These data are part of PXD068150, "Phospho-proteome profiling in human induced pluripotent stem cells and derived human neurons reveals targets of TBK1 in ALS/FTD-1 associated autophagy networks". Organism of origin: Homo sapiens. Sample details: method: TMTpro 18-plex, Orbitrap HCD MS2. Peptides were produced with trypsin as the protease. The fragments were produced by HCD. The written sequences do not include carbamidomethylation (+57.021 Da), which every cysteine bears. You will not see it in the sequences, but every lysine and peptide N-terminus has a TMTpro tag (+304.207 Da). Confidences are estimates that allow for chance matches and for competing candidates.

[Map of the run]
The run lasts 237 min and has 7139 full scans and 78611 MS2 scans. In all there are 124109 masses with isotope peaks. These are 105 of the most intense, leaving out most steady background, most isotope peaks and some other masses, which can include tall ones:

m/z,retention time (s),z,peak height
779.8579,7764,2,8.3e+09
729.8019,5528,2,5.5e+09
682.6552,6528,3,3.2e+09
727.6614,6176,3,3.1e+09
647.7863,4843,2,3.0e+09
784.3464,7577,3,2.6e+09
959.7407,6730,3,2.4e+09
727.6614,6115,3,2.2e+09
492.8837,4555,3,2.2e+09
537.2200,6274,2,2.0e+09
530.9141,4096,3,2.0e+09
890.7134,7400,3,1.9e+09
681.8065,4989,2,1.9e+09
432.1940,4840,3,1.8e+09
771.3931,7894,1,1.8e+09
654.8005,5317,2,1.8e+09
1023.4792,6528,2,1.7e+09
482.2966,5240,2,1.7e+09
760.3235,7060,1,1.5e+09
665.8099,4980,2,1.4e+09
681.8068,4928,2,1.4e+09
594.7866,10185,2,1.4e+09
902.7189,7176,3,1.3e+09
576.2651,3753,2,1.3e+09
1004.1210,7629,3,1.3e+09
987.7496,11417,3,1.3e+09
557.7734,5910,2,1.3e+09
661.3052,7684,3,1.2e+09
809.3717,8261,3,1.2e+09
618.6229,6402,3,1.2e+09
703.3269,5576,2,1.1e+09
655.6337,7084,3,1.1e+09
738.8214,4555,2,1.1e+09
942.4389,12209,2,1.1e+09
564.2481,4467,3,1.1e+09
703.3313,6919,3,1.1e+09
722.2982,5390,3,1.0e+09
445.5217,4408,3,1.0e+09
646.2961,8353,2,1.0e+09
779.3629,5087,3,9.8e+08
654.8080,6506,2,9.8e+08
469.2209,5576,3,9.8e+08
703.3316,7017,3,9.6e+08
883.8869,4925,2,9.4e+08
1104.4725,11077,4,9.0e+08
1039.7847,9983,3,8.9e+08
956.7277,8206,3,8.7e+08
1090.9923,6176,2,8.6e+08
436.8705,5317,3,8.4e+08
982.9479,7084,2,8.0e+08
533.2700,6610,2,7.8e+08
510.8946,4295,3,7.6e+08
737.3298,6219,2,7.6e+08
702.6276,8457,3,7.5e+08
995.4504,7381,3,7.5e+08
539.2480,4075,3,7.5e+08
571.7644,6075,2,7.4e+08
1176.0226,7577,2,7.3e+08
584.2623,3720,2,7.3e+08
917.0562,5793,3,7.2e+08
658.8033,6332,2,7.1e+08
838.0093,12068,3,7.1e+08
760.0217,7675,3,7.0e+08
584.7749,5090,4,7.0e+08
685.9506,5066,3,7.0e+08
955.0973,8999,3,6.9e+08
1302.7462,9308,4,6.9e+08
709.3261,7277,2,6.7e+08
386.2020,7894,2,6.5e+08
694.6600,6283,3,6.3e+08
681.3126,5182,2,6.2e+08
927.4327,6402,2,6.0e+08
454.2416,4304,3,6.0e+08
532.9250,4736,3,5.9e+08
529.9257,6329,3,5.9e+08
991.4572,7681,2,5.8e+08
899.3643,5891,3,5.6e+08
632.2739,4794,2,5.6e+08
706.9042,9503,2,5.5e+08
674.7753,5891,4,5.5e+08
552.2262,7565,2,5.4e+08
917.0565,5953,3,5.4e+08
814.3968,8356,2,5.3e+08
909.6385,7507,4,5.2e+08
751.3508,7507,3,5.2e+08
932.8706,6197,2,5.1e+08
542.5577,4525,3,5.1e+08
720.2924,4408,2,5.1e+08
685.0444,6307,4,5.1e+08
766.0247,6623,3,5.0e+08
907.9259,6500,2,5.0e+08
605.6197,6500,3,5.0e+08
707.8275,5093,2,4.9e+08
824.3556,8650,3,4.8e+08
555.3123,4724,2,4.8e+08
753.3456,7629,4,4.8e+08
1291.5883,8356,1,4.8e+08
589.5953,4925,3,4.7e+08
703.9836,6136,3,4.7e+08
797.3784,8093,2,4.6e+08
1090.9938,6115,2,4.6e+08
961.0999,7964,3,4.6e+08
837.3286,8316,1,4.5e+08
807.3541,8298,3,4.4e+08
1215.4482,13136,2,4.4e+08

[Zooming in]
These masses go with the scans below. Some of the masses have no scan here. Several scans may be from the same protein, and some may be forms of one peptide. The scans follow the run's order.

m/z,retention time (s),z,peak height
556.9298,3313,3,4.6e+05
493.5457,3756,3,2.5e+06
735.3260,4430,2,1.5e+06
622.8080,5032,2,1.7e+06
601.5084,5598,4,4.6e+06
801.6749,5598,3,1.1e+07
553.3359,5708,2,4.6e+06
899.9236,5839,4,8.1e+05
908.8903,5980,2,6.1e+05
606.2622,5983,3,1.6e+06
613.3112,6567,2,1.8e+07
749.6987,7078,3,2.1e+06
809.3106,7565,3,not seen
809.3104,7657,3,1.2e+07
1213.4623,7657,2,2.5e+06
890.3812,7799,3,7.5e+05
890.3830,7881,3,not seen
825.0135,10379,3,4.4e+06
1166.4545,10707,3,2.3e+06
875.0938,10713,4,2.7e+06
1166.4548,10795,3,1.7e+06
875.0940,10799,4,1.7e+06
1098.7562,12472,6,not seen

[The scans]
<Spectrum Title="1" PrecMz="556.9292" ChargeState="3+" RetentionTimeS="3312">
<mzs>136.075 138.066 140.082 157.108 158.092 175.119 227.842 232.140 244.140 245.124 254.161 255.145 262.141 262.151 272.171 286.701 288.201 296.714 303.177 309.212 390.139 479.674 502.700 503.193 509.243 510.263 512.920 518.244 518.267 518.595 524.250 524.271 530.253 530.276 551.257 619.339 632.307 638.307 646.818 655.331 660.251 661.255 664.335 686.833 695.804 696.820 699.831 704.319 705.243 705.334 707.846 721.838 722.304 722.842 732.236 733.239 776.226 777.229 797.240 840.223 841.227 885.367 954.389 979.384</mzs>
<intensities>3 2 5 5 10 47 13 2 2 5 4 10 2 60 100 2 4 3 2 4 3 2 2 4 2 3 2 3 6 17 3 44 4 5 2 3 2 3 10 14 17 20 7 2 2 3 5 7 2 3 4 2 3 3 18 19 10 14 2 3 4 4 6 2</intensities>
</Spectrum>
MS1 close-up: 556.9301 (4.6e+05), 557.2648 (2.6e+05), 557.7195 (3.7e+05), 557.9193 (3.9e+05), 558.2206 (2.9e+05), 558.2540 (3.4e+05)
Putative peptide: RRS[Phospho]YGNSSDSR (0.70)
Interpreted peaks: 136.075 [imm. Y], 157.108 [y1-H2O], 158.092 [y1-NH3], 175.119 [y1], 244.140 [y2-H2O], 245.124 [y2-NH3], 262.151 [y2], 309.212 [b2²⁺], 524.271 [precursor-H3PO4³⁺], 551.257 [precursor-NH3³⁺], 655.331 [b9-H3PO4²⁺], 695.804 [b9-NH3²⁺], 704.319 [b9²⁺], 722.304 [y7], 885.367 [y8], 954.389 [y9-H3PO4]

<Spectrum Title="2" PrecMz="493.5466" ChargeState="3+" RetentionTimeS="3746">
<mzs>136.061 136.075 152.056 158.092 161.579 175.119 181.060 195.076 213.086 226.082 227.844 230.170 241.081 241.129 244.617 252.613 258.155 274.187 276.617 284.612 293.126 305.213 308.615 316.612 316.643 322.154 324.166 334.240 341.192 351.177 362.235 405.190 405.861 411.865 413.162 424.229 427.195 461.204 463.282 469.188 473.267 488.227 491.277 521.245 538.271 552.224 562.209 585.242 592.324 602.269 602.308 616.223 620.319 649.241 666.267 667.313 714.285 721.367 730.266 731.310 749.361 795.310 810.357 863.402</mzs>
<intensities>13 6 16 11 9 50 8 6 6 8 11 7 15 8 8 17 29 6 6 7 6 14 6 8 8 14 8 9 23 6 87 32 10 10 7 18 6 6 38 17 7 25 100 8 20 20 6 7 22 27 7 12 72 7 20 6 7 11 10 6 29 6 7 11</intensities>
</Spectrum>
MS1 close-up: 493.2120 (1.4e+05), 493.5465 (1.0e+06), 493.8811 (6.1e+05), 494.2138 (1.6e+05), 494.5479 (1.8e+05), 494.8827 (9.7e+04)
Putative peptide: unassigned

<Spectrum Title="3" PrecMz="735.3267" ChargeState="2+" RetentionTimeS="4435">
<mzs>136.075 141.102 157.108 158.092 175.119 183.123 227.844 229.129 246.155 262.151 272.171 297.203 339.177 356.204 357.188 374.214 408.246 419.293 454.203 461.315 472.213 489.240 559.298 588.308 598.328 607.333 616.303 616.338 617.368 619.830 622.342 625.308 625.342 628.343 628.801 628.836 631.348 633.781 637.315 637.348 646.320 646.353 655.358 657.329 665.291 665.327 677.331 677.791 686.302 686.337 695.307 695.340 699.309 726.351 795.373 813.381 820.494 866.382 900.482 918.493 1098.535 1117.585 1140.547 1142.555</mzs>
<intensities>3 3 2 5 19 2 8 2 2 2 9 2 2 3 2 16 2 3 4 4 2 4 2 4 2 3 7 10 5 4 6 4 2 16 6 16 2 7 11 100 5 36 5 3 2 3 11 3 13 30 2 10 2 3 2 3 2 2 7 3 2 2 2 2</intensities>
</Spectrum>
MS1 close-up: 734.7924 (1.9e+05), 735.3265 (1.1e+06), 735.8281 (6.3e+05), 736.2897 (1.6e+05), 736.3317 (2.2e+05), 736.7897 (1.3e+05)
Putative peptide: RSS[Phospho]S[Phospho]VDQAR (0.50) or RS[Phospho]SS[Phospho]VDQAR (0.40)
Too few site-determining ions to place the modification firmly.
Interpreted peaks (top candidate): 157.108 [y1-H2O], 158.092 [y1-NH3], 175.119 [y1], 229.129 [y2-NH3], 246.155 [y2], 356.204 [y3-H2O], 357.188 [y3-NH3], 374.214 [y3], 461.315 [b1], 472.213 [y4-NH3], 489.240 [y4], 588.308 [y5], 617.368 [b3-H3PO4], 657.329 [y6-H3PO4], 686.337 [precursor-H3PO4²⁺]

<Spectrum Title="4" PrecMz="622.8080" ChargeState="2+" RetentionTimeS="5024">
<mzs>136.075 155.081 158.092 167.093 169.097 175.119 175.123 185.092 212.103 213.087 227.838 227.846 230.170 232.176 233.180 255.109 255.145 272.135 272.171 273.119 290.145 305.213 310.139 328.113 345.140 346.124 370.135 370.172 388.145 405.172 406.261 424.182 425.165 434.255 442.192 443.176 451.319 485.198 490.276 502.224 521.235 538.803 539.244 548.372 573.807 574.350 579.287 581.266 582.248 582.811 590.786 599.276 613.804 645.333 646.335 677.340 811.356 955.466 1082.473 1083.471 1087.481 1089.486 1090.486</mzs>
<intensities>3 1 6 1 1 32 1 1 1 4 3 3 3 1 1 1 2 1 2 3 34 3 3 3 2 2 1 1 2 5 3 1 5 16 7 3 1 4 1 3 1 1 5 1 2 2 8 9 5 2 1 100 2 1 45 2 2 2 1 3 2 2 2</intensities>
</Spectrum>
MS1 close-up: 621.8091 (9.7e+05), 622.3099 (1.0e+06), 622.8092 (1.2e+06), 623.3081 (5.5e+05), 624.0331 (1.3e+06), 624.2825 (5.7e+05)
Putative peptide: EPDPPDDR (0.99)
Interpreted peaks: 158.092 [y1-NH3], 175.119 [y1], 185.092 [internal-PD-CO], 213.087 [internal-PD], 272.135 [y2-H2O], 273.119 [y2-NH3], 290.145 [y2], 305.213 [intact tag], 310.139 [internal-PDP], 328.113 [internal-PDD], 388.145 [y3-NH3], 405.172 [y3], 406.261 [a1], 425.165 [internal-DPPD], 434.255 [b1], 485.198 [y4-NH3], 502.224 [y4], 581.266 [y5-H2O], 582.248 [y5-NH3], 599.276 [y5], 613.804 [precursor-H2O²⁺], 646.335 [b3], 811.356 [y7], 955.466 [b6]

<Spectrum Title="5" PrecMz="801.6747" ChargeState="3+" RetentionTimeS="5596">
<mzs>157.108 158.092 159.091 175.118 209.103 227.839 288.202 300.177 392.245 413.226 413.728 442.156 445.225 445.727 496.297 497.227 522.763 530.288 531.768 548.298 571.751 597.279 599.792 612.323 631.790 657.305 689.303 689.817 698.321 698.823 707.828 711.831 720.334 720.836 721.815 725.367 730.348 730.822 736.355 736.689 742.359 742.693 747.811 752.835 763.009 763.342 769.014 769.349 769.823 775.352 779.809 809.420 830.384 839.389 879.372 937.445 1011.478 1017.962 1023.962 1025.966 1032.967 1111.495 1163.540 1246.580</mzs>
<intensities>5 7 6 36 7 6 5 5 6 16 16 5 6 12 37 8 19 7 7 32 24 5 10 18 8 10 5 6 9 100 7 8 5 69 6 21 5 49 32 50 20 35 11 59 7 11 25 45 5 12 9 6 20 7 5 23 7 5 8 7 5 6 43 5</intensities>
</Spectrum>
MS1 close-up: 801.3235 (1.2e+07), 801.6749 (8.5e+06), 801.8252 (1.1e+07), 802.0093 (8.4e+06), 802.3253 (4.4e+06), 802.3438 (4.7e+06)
Putative peptide: SSS[Phospho]PCRT[Phospho]PEPDNDAHLR (0.85) or SS[Phospho]SPCRT[Phospho]PEPDNDAHLR (0.10)
Too few site-determining ions to place the modification firmly.
Interpreted peaks (top candidate): 157.108 [y1-H2O], 158.092 [y1-NH3], 175.118 [y1], 288.202 [y2], 392.245 [b1], 442.156 [internal-PDND], 496.297 [y4], 548.298 [b3-H3PO4], 571.751 [b7-H3PO4²⁺], 725.367 [y6], 769.014 [precursor-H3PO4³⁺], 769.349 [precursor-H3PO4³⁺ 13C], 830.384 [y14-H3PO4²⁺], 879.372 [y14²⁺], 937.445 [y8], 1163.540 [y10], 1246.580 [y11-H3PO4]

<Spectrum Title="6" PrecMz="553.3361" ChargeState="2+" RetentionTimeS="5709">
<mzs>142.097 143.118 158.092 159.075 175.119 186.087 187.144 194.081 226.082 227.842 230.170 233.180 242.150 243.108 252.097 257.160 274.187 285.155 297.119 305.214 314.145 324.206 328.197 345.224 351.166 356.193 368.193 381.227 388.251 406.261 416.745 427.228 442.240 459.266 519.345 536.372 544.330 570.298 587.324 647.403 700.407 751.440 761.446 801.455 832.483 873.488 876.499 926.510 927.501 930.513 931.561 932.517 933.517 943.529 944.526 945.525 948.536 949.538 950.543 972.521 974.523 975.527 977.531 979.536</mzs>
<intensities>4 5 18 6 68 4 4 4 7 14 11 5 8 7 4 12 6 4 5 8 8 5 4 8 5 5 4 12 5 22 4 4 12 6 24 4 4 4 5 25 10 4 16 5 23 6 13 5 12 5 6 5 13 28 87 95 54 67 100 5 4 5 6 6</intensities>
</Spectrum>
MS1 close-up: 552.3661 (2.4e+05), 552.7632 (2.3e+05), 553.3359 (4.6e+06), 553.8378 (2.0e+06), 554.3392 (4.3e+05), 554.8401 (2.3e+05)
Putative peptide: TLQNAVR (0.99)
Interpreted peaks: 158.092 [y1-NH3], 175.119 [y1], 257.160 [y2-NH3], 274.187 [y2], 285.155 [internal-NAV], 305.214 [intact tag], 314.145 [internal-QNA], 328.197 [y3-NH3], 345.224 [y3], 356.193 [internal-LQN], 406.261 [b1], 427.228 [internal-LQNA], 442.240 [y4-NH3], 459.266 [y4], 519.345 [b2], 544.330 [precursor-H2O²⁺], 570.298 [y5-NH3], 587.324 [y5], 647.403 [b3], 700.407 [y6], 761.446 [b4], 832.483 [b5]

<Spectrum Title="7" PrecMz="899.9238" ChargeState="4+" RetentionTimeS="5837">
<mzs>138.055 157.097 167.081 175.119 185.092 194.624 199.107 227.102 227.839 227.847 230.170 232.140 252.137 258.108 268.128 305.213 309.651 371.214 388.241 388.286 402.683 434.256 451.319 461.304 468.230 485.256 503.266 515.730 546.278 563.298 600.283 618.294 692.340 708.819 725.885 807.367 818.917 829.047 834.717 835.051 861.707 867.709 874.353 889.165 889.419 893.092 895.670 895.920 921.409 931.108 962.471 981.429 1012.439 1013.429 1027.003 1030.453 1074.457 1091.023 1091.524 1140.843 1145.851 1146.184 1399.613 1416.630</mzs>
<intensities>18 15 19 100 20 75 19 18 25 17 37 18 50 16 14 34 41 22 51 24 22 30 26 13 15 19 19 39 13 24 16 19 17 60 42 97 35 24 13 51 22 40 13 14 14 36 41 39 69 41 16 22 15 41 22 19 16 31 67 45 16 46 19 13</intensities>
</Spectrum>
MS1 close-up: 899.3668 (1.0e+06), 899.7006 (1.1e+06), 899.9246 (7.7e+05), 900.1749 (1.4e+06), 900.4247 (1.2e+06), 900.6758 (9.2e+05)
Putative peptide: EEEDNPKGEGTEQEPSTTPEADDDGRR (0.99)
Interpreted peaks: 157.097 [internal-PS-CO], 167.081 [internal-PS-H2O], 175.119 [y1], 185.092 [internal-PS], 194.624 [y3²⁺], 199.107 [internal-TP], 227.102 [internal-EP], 252.137 [y4²⁺], 258.108 [internal-EQ], 305.213 [intact tag], 309.651 [y5²⁺], 371.214 [y3-NH3], 388.241 [y3], 402.683 [y7²⁺], 434.256 [b1], 485.256 [y4-H2O], 503.266 [y4], 515.730 [y9²⁺], 563.298 [b2], 600.283 [y5-H2O], 618.294 [y5], 692.340 [b3], 708.819 [y13²⁺], 725.885 [b7²⁺], 807.367 [b4], 818.917 [b9²⁺], 895.670 [precursor-NH3⁴⁺], 895.920 [precursor-NH3⁴⁺ 13C], 921.409 [b5], 962.471 [b12²⁺], 1012.439 [y9-H2O], 1013.429 [y9-NH3], 1030.453 [y9], 1091.023 [b14²⁺], 1091.524 [b14²⁺ 13C], 1399.613 [y13-NH3], 1416.630 [y13]

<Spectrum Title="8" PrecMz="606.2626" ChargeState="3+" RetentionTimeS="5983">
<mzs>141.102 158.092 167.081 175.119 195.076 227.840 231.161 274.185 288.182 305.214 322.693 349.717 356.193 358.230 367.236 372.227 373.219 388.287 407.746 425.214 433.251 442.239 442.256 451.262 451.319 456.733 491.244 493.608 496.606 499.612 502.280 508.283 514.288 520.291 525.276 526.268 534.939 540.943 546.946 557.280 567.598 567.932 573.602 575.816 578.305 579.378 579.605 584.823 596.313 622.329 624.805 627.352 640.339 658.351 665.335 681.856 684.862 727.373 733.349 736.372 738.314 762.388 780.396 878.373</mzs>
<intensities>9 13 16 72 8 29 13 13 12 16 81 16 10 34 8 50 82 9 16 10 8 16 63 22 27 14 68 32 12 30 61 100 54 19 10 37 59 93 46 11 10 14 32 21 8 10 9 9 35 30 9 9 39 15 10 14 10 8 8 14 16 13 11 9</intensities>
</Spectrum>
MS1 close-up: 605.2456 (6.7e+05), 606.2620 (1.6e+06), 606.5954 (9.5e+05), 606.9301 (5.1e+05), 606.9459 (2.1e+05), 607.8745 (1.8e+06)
Putative peptide: RNS[Phospho]VAS[Phospho]PTS[Phospho]PTR (0.98)
Interpreted peaks: 158.092 [y1-NH3], 175.119 [y1], 231.161 [b1²⁺], 288.182 [b2²⁺], 305.214 [intact tag], 322.693 [b3-H3PO4²⁺], 356.193 [y3-NH3], 372.227 [b4-H3PO4²⁺], 373.219 [y3], 407.746 [b5-H3PO4²⁺], 442.239 [y4-H3PO4], 456.733 [b5²⁺], 491.244 [b6-H3PO4²⁺], 573.602 [precursor-H3PO4³⁺], 640.339 [y6-H3PO4], 738.314 [y6], 878.373 [y8-H3PO4]

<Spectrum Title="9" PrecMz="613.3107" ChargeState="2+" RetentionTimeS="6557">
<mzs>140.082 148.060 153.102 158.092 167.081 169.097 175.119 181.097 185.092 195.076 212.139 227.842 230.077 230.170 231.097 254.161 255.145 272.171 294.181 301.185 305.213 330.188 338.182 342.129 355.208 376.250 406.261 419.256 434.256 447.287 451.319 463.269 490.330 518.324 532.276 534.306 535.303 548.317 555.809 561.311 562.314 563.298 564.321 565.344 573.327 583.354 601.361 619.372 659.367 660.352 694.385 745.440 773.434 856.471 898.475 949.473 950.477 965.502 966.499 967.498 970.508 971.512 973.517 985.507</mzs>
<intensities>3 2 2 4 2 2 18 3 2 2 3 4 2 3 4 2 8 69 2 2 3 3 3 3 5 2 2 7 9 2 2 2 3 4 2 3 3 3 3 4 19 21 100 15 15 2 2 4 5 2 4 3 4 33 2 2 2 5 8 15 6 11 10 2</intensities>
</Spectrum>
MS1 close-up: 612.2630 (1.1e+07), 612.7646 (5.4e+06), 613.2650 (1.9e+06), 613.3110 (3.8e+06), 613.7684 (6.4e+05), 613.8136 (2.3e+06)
Putative peptide: EEPLT[Phospho]PR (0.99)
Interpreted peaks: 158.092 [y1-NH3], 175.119 [y1], 254.161 [y2-H2O], 255.145 [y2-NH3], 272.171 [y2], 305.213 [intact tag], 355.208 [y3-H3PO4], 406.261 [a1], 434.256 [b1], 535.303 [a2], 563.298 [b2], 564.321 [precursor-H3PO4²⁺], 565.344 [y5-H3PO4], 660.352 [b3], 694.385 [y6-H3PO4], 745.440 [a4], 773.434 [b4], 856.471 [b5-H3PO4]

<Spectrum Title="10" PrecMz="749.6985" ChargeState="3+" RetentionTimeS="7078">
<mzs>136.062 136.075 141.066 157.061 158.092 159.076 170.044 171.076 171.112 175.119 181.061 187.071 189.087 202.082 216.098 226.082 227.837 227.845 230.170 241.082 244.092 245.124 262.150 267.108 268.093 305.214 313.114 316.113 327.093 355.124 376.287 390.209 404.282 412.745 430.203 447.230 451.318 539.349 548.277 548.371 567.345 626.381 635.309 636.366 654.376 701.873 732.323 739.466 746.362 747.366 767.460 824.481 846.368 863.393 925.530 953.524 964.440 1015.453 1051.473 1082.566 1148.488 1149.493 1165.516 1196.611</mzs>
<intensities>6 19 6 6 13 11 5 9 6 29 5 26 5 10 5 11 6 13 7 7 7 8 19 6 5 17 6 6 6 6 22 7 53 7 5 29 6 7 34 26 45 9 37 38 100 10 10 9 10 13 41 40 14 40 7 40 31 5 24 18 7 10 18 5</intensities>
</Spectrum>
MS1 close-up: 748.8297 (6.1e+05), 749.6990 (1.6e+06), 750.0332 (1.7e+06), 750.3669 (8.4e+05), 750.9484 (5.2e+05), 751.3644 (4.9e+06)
Putative peptide: VYSLGEENSTNNSTGQSR (0.99)
Interpreted peaks: 136.075 [imm. Y], 141.066 [internal-TG-H2O], 158.092 [y1-NH3], 159.076 [internal-TG], 171.076 [internal-ST-H2O], 171.112 [internal-LG], 175.119 [y1], 187.071 [internal-GE], 189.087 [internal-ST], 202.082 [internal-NS], 216.098 [internal-TN], 226.082 [internal-EN-H2O], 244.092 [internal-EN], 245.124 [y2-NH3], 262.150 [y2], 305.214 [intact tag], 316.113 [internal-GEE], 376.287 [a1], 390.209 [y3], 404.282 [b1], 430.203 [y4-NH3], 447.230 [y4], 539.349 [a2], 548.277 [y5], 567.345 [b2], 626.381 [a3], 635.309 [y6], 636.366 [b3-H2O], 654.376 [b3], 732.323 [y7-NH3], 739.466 [a4], 767.460 [b4], 824.481 [b5], 846.368 [y8-NH3], 863.393 [y8], 925.530 [a6], 953.524 [b6], 964.440 [y9], 1051.473 [y10], 1082.566 [b7], 1148.488 [y11-NH3], 1149.493 [y11-NH3 13C], 1165.516 [y11], 1196.611 [b8]

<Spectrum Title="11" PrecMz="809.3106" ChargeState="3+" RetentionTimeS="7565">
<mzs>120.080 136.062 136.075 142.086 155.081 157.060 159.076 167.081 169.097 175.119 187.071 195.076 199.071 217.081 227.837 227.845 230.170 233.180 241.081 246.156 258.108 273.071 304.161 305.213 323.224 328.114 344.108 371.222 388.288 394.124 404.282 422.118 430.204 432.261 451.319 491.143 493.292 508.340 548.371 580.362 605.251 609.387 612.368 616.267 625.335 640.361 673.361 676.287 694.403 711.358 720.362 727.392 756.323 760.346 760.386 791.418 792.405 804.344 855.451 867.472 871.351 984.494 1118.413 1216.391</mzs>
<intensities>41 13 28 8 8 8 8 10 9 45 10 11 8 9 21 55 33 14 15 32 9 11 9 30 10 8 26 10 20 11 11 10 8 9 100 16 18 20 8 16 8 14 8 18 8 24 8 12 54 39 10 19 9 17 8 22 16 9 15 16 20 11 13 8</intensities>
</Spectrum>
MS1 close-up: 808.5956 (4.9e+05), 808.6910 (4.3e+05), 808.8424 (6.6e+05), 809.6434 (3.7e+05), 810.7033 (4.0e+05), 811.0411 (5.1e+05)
Putative peptide: TSFSQEQSCDS[Phospho]AGEGS[Phospho]ER (0.85) or TSFSQEQS[Phospho]CDSAGEGS[Phospho]ER (0.10)
Too few site-determining ions to place the modification firmly.
Interpreted peaks (top candidate): 120.080 [imm. F], 175.119 [y1], 304.161 [y2], 305.213 [intact tag], 430.204 [y4-H3PO4], 493.292 [b2], 612.368 [a3], 616.267 [y6-H3PO4], 640.361 [b3], 727.392 [b4], 855.451 [b5], 984.494 [b6], 1216.391 [y11-H3PO4]

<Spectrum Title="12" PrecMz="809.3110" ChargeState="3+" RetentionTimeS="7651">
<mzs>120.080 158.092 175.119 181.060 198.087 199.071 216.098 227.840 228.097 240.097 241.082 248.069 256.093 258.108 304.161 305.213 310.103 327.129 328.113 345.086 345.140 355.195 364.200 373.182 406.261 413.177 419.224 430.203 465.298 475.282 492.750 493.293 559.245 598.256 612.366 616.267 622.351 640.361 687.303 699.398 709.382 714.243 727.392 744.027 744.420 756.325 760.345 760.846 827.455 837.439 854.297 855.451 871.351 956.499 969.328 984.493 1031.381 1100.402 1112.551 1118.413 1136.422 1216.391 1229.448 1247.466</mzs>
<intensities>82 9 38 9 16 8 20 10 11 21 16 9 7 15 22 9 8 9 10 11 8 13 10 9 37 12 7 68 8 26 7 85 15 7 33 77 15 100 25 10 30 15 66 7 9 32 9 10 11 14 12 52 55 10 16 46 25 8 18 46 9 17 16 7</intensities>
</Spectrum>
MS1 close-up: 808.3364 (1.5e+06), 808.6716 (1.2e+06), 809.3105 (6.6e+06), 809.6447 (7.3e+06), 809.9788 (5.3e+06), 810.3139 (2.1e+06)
Same precursor as scan 11. Shared peaks include scan 11's b2, b3, b4, b5, b6, y1 and y2.
Putative peptide: TSFSQEQSCDS[Phospho]AGEGS[Phospho]ER (0.99)
Interpreted peaks: 120.080 [imm. F], 158.092 [y1-NH3], 175.119 [y1], 198.087 [internal-SQ-H2O], 216.098 [internal-SQ], 240.097 [internal-QE-H2O], 248.069 [internal-SC], 258.108 [internal-QE], 304.161 [y2], 305.213 [intact tag], 327.129 [internal-SQE-H2O], 345.140 [internal-SQE], 373.182 [y3-H3PO4], 406.261 [b1], 430.203 [y4-H3PO4], 465.298 [a2], 475.282 [b2-H2O], 493.293 [b2], 559.245 [y5-H3PO4], 612.366 [a3], 616.267 [y6-H3PO4], 622.351 [b3-H2O], 640.361 [b3], 687.303 [y7-H3PO4], 699.398 [a4], 709.382 [b4-H2O], 714.243 [y6], 727.392 [b4], 827.455 [a5], 837.439 [b5-H2O], 854.297 [y8-H3PO4], 855.451 [b5], 956.499 [a6], 969.328 [y9-H3PO4], 984.493 [b6], 1112.551 [b7], 1216.391 [y11-H3PO4]

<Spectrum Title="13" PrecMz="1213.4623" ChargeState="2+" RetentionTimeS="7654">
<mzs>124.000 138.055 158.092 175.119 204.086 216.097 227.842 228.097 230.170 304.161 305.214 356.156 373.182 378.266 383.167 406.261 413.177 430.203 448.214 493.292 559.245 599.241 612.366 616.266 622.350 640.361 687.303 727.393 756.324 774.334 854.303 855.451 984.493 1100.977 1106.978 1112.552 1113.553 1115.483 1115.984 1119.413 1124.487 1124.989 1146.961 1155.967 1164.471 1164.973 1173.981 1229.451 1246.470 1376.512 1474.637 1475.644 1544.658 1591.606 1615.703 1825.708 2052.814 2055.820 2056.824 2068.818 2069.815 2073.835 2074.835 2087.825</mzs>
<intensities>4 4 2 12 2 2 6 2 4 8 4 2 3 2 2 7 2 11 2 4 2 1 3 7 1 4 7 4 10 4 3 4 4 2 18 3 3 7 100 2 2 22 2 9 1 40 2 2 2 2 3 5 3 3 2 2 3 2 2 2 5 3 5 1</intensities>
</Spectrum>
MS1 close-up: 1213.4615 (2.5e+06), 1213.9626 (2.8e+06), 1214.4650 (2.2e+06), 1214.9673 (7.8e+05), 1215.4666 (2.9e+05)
The same neutral mass as scan 11, at another charge. Shared peaks include scan 11's b2, b3, b4, b5, b6, y1 and y2.
Putative peptide: TSFSQEQSCDS[Phospho]AGEGS[Phospho]ER (0.70) or TSFSQEQS[Phospho]CDSAGEGS[Phospho]ER (0.30)
Too few site-determining ions to place the modification firmly.
Interpreted peaks (top candidate): 158.092 [y1-NH3], 175.119 [y1], 304.161 [y2], 305.214 [intact tag], 373.182 [y3-H3PO4], 378.266 [a1], 406.261 [b1], 430.203 [y4-H3PO4], 493.292 [b2], 559.245 [y5-H3PO4], 612.366 [a3], 616.266 [y6-H3PO4], 622.350 [b3-H2O], 640.361 [b3], 687.303 [y7-H3PO4], 727.393 [b4], 854.303 [y8-H3PO4], 855.451 [b5], 984.493 [b6], 1112.552 [b7], 1113.553 [b7 13C], 1164.471 [precursor-H3PO4²⁺], 1474.637 [b10], 1475.644 [b10 13C]

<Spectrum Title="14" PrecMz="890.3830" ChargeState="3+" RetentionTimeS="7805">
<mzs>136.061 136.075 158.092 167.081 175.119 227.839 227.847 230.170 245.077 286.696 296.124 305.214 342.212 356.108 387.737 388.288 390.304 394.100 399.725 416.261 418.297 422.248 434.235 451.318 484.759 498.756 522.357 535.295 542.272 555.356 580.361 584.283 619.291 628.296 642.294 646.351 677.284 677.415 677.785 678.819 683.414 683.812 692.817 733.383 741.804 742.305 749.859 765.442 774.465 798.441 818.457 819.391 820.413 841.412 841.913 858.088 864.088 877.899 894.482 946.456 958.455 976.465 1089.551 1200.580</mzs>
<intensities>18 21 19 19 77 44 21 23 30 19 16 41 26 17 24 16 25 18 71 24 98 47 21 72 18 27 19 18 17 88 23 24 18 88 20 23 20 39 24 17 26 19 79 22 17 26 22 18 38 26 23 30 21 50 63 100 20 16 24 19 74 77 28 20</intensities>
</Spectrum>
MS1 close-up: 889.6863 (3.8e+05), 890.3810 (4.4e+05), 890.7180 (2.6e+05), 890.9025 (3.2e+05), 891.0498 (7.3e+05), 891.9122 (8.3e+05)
Putative peptide: IHQDS[Phospho]ESGDELSS[Phospho]SSTEQIR (0.75) or IHQDS[Phospho]ESGDELS[Phospho]SSSTEQIR (0.15) or IHQDS[Phospho]ESGDELSSS[Phospho]STEQIR (0.05)
Too few site-determining ions to place the modification firmly.
Interpreted peaks (top candidate): 158.092 [y1-NH3], 175.119 [y1], 245.077 [internal-DE], 305.214 [intact tag], 342.212 [b3²⁺], 390.304 [a1], 399.725 [b4²⁺], 416.261 [y3], 418.297 [b1], 434.235 [b5-H3PO4²⁺], 498.756 [b6-H3PO4²⁺], 542.272 [b7-H3PO4²⁺], 555.356 [b2], 628.296 [b9-H3PO4²⁺], 646.351 [y5], 677.284 [b9²⁺], 677.785 [b9²⁺ 13C], 683.414 [b3], 692.817 [b10-H3PO4²⁺], 733.383 [y6], 741.804 [b10²⁺], 742.305 [b10²⁺ 13C], 798.441 [b4], 820.413 [y7], 976.465 [y9-H3PO4], 1089.551 [y10-H3PO4]

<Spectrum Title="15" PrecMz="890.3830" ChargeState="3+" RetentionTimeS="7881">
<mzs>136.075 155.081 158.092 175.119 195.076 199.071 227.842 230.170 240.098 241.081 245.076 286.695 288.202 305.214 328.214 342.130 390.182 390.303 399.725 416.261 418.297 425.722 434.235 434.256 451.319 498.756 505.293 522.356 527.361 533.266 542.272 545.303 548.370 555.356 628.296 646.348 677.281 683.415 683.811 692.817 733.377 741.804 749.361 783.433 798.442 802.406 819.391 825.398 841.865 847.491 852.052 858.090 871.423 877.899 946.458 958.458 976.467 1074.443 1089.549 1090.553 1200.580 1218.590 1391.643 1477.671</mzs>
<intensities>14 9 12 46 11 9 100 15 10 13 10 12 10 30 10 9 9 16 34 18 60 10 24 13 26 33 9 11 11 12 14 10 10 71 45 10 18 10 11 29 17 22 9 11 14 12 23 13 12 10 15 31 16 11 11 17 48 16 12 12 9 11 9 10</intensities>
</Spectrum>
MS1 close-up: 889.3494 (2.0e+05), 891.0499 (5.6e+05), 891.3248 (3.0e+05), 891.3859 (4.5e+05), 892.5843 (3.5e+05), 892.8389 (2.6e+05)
Putative peptide: IHQDS[Phospho]ESGDELSSS[Phospho]STEQIR (0.90) or IHQDS[Phospho]ESGDELSSSS[Phospho]TEQIR (0.05)
Too few site-determining ions to place the modification firmly.
Interpreted peaks (top candidate): 158.092 [y1-NH3], 175.119 [y1], 245.076 [internal-DE], 288.202 [y2], 305.214 [intact tag], 390.303 [a1], 399.725 [b4²⁺], 416.261 [y3], 418.297 [b1], 434.235 [b5-H3PO4²⁺], 498.756 [b6-H3PO4²⁺], 527.361 [a2], 542.272 [b7-H3PO4²⁺], 545.303 [y4], 555.356 [b2], 628.296 [b9-H3PO4²⁺], 646.348 [y5], 677.281 [b9²⁺], 683.415 [b3], 692.817 [b10-H3PO4²⁺], 733.377 [y6], 741.804 [b10²⁺], 749.361 [b11-H3PO4²⁺], 798.442 [b4], 802.406 [y7-H3PO4], 841.865 [b12²⁺], 976.467 [y9-H3PO4], 1074.443 [y9], 1089.549 [y10-H3PO4], 1090.553 [y10-H3PO4 13C], 1218.590 [y11-H3PO4], 1477.671 [y14-H3PO4]

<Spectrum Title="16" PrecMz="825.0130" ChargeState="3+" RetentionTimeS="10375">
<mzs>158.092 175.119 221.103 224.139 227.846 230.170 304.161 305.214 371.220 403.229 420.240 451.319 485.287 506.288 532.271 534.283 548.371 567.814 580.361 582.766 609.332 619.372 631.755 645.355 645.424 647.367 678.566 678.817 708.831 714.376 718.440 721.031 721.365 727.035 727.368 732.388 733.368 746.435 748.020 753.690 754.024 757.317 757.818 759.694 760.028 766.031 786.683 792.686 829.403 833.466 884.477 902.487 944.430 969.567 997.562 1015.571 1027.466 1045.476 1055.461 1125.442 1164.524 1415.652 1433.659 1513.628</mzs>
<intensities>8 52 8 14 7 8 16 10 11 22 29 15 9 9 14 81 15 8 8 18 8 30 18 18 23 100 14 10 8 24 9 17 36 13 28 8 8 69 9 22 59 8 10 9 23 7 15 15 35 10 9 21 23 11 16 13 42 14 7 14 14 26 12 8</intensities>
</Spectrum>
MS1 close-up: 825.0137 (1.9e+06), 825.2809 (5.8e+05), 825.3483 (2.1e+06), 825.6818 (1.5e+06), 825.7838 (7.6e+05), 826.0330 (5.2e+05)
Putative peptide: DNLVSS[Phospho]IHT[Phospho]DDS[Phospho]LEVER (0.95)
Interpreted peaks: 158.092 [y1-NH3], 175.119 [y1], 304.161 [y2], 305.214 [intact tag], 403.229 [y3], 420.240 [b1], 506.288 [a2], 532.271 [y4], 534.283 [b2], 619.372 [a3], 631.755 [y10-H3PO4²⁺], 645.355 [y5], 647.367 [b3], 714.376 [y6-H3PO4], 718.440 [a4], 746.435 [b4], 829.403 [y7-H3PO4], 833.466 [b5], 902.487 [b6-H3PO4], 944.430 [y8-H3PO4], 1015.571 [b7-H3PO4], 1125.442 [y9-H3PO4]

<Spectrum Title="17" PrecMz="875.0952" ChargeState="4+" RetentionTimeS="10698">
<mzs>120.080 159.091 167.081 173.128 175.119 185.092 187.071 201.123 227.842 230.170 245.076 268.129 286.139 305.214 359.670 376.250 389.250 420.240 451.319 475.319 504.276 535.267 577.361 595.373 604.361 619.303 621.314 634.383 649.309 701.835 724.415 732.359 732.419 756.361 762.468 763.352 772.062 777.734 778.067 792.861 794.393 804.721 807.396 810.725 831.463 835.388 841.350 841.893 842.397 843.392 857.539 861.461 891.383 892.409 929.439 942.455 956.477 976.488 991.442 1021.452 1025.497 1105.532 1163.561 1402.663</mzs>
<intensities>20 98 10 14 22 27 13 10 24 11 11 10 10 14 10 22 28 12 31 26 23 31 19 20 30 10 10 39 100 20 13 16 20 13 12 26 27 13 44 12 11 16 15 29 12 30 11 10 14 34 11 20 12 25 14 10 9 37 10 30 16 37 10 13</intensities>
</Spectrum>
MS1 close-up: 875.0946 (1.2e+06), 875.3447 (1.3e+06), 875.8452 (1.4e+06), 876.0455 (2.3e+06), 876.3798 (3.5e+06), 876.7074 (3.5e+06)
Putative peptide: DDNWGETT[Phospho]TVVT[Phospho]GTS[Phospho]EHS[Phospho]ISHDDLTR (0.10) or DDNWGETTT[Phospho]VVT[Phospho]GTS[Phospho]EHS[Phospho]ISHDDLTR (0.10) or DDNWGETT[Phospho]T[Phospho]VVTGTS[Phospho]EHS[Phospho]ISHDDLTR (0.05) or DDNWGETT[Phospho]TVVTGT[Phospho]S[Phospho]EHS[Phospho]ISHDDLTR (0.05)
Too few site-determining ions to place the modification firmly.
Interpreted peaks (top candidate): 159.091 [imm. W], 175.119 [y1], 305.214 [intact tag], 389.250 [y3], 420.240 [b1], 504.276 [y4], 535.267 [b2], 619.303 [y5], 621.314 [a3], 649.309 [b3], 756.361 [y6], 807.396 [a4], 835.388 [b4], 843.392 [y7], 892.409 [b5], 956.477 [y8], 1021.452 [b6], 1025.497 [y9-H3PO4]

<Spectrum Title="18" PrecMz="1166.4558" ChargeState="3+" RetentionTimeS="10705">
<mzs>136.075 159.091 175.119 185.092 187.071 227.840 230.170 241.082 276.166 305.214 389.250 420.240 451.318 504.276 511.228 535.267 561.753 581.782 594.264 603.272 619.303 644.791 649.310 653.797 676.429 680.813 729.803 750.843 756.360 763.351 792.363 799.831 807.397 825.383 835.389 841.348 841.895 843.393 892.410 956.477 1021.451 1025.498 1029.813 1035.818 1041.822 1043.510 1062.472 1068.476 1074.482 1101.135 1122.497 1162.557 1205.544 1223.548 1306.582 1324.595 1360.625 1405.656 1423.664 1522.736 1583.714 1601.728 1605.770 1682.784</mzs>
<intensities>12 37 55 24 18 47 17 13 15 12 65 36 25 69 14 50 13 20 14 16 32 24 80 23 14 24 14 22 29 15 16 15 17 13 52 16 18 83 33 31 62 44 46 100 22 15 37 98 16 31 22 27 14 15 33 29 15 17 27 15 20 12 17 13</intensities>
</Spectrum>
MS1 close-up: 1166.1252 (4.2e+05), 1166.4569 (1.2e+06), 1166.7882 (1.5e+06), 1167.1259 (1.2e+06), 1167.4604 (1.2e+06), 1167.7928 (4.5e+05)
Putative peptide: DDNWGETTTVVT[Phospho]GT[Phospho]S[Phospho]EHS[Phospho]ISHDDLTR (0.90)
Interpreted peaks: 159.091 [imm. W], 175.119 [y1], 187.071 [internal-GE], 276.166 [y2], 305.214 [intact tag], 389.250 [y3], 420.240 [b1], 504.276 [y4], 535.267 [b2], 581.782 [y10-H3PO4²⁺], 619.303 [y5], 649.310 [b3], 729.803 [y12-H3PO4²⁺], 756.360 [y6], 807.397 [a4], 825.383 [y7-H2O], 835.389 [b4], 843.393 [y7], 892.410 [b5], 956.477 [y8], 1021.451 [b6], 1025.498 [y9-H3PO4], 1122.497 [b7], 1162.557 [y10-H3PO4], 1205.544 [b8-H2O], 1223.548 [b8], 1306.582 [b9-H2O], 1324.595 [b9], 1405.656 [b10-H2O], 1423.664 [b10], 1522.736 [b11], 1605.770 [b12-H3PO4]

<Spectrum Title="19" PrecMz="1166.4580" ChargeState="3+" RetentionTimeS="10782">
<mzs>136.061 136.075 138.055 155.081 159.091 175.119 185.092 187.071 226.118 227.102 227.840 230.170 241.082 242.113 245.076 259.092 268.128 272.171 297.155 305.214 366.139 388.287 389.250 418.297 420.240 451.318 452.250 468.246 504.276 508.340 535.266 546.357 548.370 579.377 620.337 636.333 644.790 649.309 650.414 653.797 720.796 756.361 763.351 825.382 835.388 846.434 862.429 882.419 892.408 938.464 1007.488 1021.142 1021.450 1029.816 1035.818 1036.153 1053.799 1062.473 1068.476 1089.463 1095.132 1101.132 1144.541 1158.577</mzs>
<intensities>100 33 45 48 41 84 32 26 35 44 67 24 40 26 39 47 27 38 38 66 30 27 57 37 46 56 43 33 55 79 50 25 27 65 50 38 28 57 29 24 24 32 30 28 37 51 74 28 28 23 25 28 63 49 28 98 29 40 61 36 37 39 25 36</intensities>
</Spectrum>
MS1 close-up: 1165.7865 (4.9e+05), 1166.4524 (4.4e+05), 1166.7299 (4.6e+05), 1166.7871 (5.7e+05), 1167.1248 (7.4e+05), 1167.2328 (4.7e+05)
Putative peptide: DDNWGETT[Phospho]TVVTGTS[Phospho]EHS[Phospho]IS[Phospho]HDDLTR (0.15) or DDNWGET[Phospho]TTVVTGTS[Phospho]EHS[Phospho]IS[Phospho]HDDLTR (0.15) or DDNWGETTT[Phospho]VVTGTS[Phospho]EHS[Phospho]IS[Phospho]HDDLTR (0.05) or DDNWGETT[Phospho]TVVT[Phospho]GTSEHS[Phospho]IS[Phospho]HDDLTR (0.05)
Too few site-determining ions to place the modification firmly.
Interpreted peaks (top candidate): 159.091 [imm. W], 175.119 [y1], 305.214 [intact tag], 389.250 [y3], 420.240 [b1], 504.276 [y4], 535.266 [b2], 649.309 [b3], 756.361 [y6], 825.382 [y7-H3PO4], 835.388 [b4], 892.408 [b5], 938.464 [y8-H3PO4], 1021.450 [b6]

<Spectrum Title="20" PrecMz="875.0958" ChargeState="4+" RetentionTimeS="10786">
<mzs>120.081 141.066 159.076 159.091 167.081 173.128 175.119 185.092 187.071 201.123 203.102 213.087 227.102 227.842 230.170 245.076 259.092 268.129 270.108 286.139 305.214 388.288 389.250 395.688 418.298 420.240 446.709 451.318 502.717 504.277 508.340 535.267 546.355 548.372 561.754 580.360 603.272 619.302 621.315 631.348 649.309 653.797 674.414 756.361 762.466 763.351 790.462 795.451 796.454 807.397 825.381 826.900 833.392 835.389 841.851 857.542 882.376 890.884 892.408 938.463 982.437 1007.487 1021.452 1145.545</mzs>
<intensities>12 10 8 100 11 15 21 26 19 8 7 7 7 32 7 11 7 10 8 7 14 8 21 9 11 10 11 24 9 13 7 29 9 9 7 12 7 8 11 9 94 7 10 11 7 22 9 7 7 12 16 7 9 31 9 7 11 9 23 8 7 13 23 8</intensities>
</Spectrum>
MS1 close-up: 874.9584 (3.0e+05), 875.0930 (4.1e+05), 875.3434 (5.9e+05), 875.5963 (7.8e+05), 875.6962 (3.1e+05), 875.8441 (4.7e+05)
Putative peptide: DDNWGETT[Phospho]TVVTGTS[Phospho]EHS[Phospho]IS[Phospho]HDDLTR (0.20) or DDNWGETT[Phospho]TVVT[Phospho]GTS[Phospho]EHSIS[Phospho]HDDLTR (0.10) or DDNWGETT[Phospho]TVVTGT[Phospho]S[Phospho]EHSIS[Phospho]HDDLTR (0.05) or DDNWGETT[Phospho]TVVT[Phospho]GTSEHS[Phospho]IS[Phospho]HDDLTR (0.05)
Too few site-determining ions to place the modification firmly.
Interpreted peaks (top candidate): 141.066 [internal-TG-H2O], 159.076 [internal-TG], 159.091 [imm. W], 173.128 [internal-TV-CO], 175.119 [y1], 187.071 [internal-GE], 201.123 [internal-TV], 305.214 [intact tag], 389.250 [y3], 420.240 [b1], 504.277 [y4], 535.267 [b2], 619.302 [y5], 621.315 [a3], 649.309 [b3], 756.361 [y6], 807.397 [a4], 825.381 [y7-H3PO4], 835.389 [b4], 892.408 [b5], 938.463 [y8-H3PO4], 1021.452 [b6]

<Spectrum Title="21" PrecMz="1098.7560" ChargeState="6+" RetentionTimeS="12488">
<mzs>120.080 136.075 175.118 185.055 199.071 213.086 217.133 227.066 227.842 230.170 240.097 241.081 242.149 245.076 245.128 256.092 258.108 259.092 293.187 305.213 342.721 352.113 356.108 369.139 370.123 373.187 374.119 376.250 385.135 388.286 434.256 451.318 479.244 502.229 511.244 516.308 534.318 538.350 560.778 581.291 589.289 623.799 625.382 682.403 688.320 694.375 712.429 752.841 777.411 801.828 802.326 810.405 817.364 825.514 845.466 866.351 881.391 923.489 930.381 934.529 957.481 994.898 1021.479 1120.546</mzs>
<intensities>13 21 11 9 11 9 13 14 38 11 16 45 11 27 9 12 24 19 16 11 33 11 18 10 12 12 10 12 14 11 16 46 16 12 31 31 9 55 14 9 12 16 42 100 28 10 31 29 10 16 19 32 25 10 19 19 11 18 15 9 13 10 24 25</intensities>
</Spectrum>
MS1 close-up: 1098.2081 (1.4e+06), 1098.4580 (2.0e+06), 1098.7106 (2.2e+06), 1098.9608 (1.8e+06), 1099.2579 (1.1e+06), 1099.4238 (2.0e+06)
Putative peptide: no confident match

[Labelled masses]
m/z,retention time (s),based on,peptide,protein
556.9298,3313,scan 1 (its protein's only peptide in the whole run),RRS[Phospho]YGNSSDSR (uncertain),"SELENOK, if the peptide is right (rests on one peptide)"
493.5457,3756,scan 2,unlabelled,-
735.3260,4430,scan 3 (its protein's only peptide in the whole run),RSS[Phospho]S[Phospho]VDQAR (site uncertain),DLGAP3 (rests on one peptide)
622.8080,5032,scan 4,EPDPPDDR,INPPL1
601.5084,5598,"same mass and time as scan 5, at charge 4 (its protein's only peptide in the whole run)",SSS[Phospho]PCRT[Phospho]PEPDNDAHLR (site uncertain),USP20 (rests on one peptide)
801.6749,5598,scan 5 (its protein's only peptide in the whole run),SSS[Phospho]PCRT[Phospho]PEPDNDAHLR (site uncertain),USP20 (rests on one peptide)
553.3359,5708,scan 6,TLQNAVR,CPSF1
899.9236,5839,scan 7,EEEDNPKGEGTEQEPSTTPEADDDGRR,CPSF1
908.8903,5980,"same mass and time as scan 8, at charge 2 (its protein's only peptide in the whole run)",RNS[Phospho]VAS[Phospho]PTS[Phospho]PTR,CCDC120 (rests on one peptide)
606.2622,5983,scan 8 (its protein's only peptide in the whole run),RNS[Phospho]VAS[Phospho]PTS[Phospho]PTR,CCDC120 (rests on one peptide)
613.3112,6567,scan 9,EEPLT[Phospho]PR,INPPL1
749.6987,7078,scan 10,VYSLGEENSTNNSTGQSR,VANGL2
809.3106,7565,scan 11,TSFSQEQSCDS[Phospho]AGEGS[Phospho]ER (site uncertain),ARHGAP12
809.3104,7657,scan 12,TSFSQEQSCDS[Phospho]AGEGS[Phospho]ER,ARHGAP12
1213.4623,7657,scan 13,TSFSQEQSCDS[Phospho]AGEGS[Phospho]ER (site uncertain),ARHGAP12
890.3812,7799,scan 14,IHQDS[Phospho]ESGDELSS[Phospho]SSTEQIR (site uncertain),ARHGAP12
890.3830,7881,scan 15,IHQDS[Phospho]ESGDELSSS[Phospho]STEQIR (site uncertain),ARHGAP12
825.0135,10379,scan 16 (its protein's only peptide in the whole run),DNLVSS[Phospho]IHT[Phospho]DDS[Phospho]LEVER,ZMYM4 (rests on one peptide)
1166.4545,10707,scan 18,DDNWGETTTVVT[Phospho]GT[Phospho]S[Phospho]EHS[Phospho]ISHDDLTR,VANGL2
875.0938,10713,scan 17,DDNWGETT[Phospho]TVVT[Phospho]GTS[Phospho]EHS[Phospho]ISHDDLTR (only a guess),"VANGL2, if the peptide is right"
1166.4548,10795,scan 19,DDNWGETT[Phospho]TVVTGTS[Phospho]EHS[Phospho]IS[Phospho]HDDLTR (only a guess),"VANGL2, if the peptide is right"
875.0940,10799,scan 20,DDNWGETT[Phospho]TVVTGTS[Phospho]EHS[Phospho]IS[Phospho]HDDLTR (only a guess),"VANGL2, if the peptide is right"
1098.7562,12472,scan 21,unlabelled,-

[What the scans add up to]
- Scans 4 and 9: 2 peptides of Phosphatidylinositol 3,4,5-trisphosphate 5-phosphatase 2 (INPPL1, O15357). These scans cover residues 122-129 and 954-960 of its 1258 residues.
- Scans 6 and 7: 2 peptides of Cleavage and polyadenylation specificity factor subunit 1 (CPSF1, Q10570). These scans cover residues 545-571 and 1390-1396 of its 1443 residues.
- Scans 10 and 18: 2 peptides of Vang-like protein 2 (VANGL2, Q9ULK5). These scans cover residues 65-90 and 307-324 of its 521 residues. Scans 17, 19 and 20 may belong here too.
- Scans 11, 12, 13, 14 and 15: 2 peptides of Rho GTPase-activating protein 12 (ARHGAP12, Q8IWW6). These scans cover residues 191-228 of its 846 residues.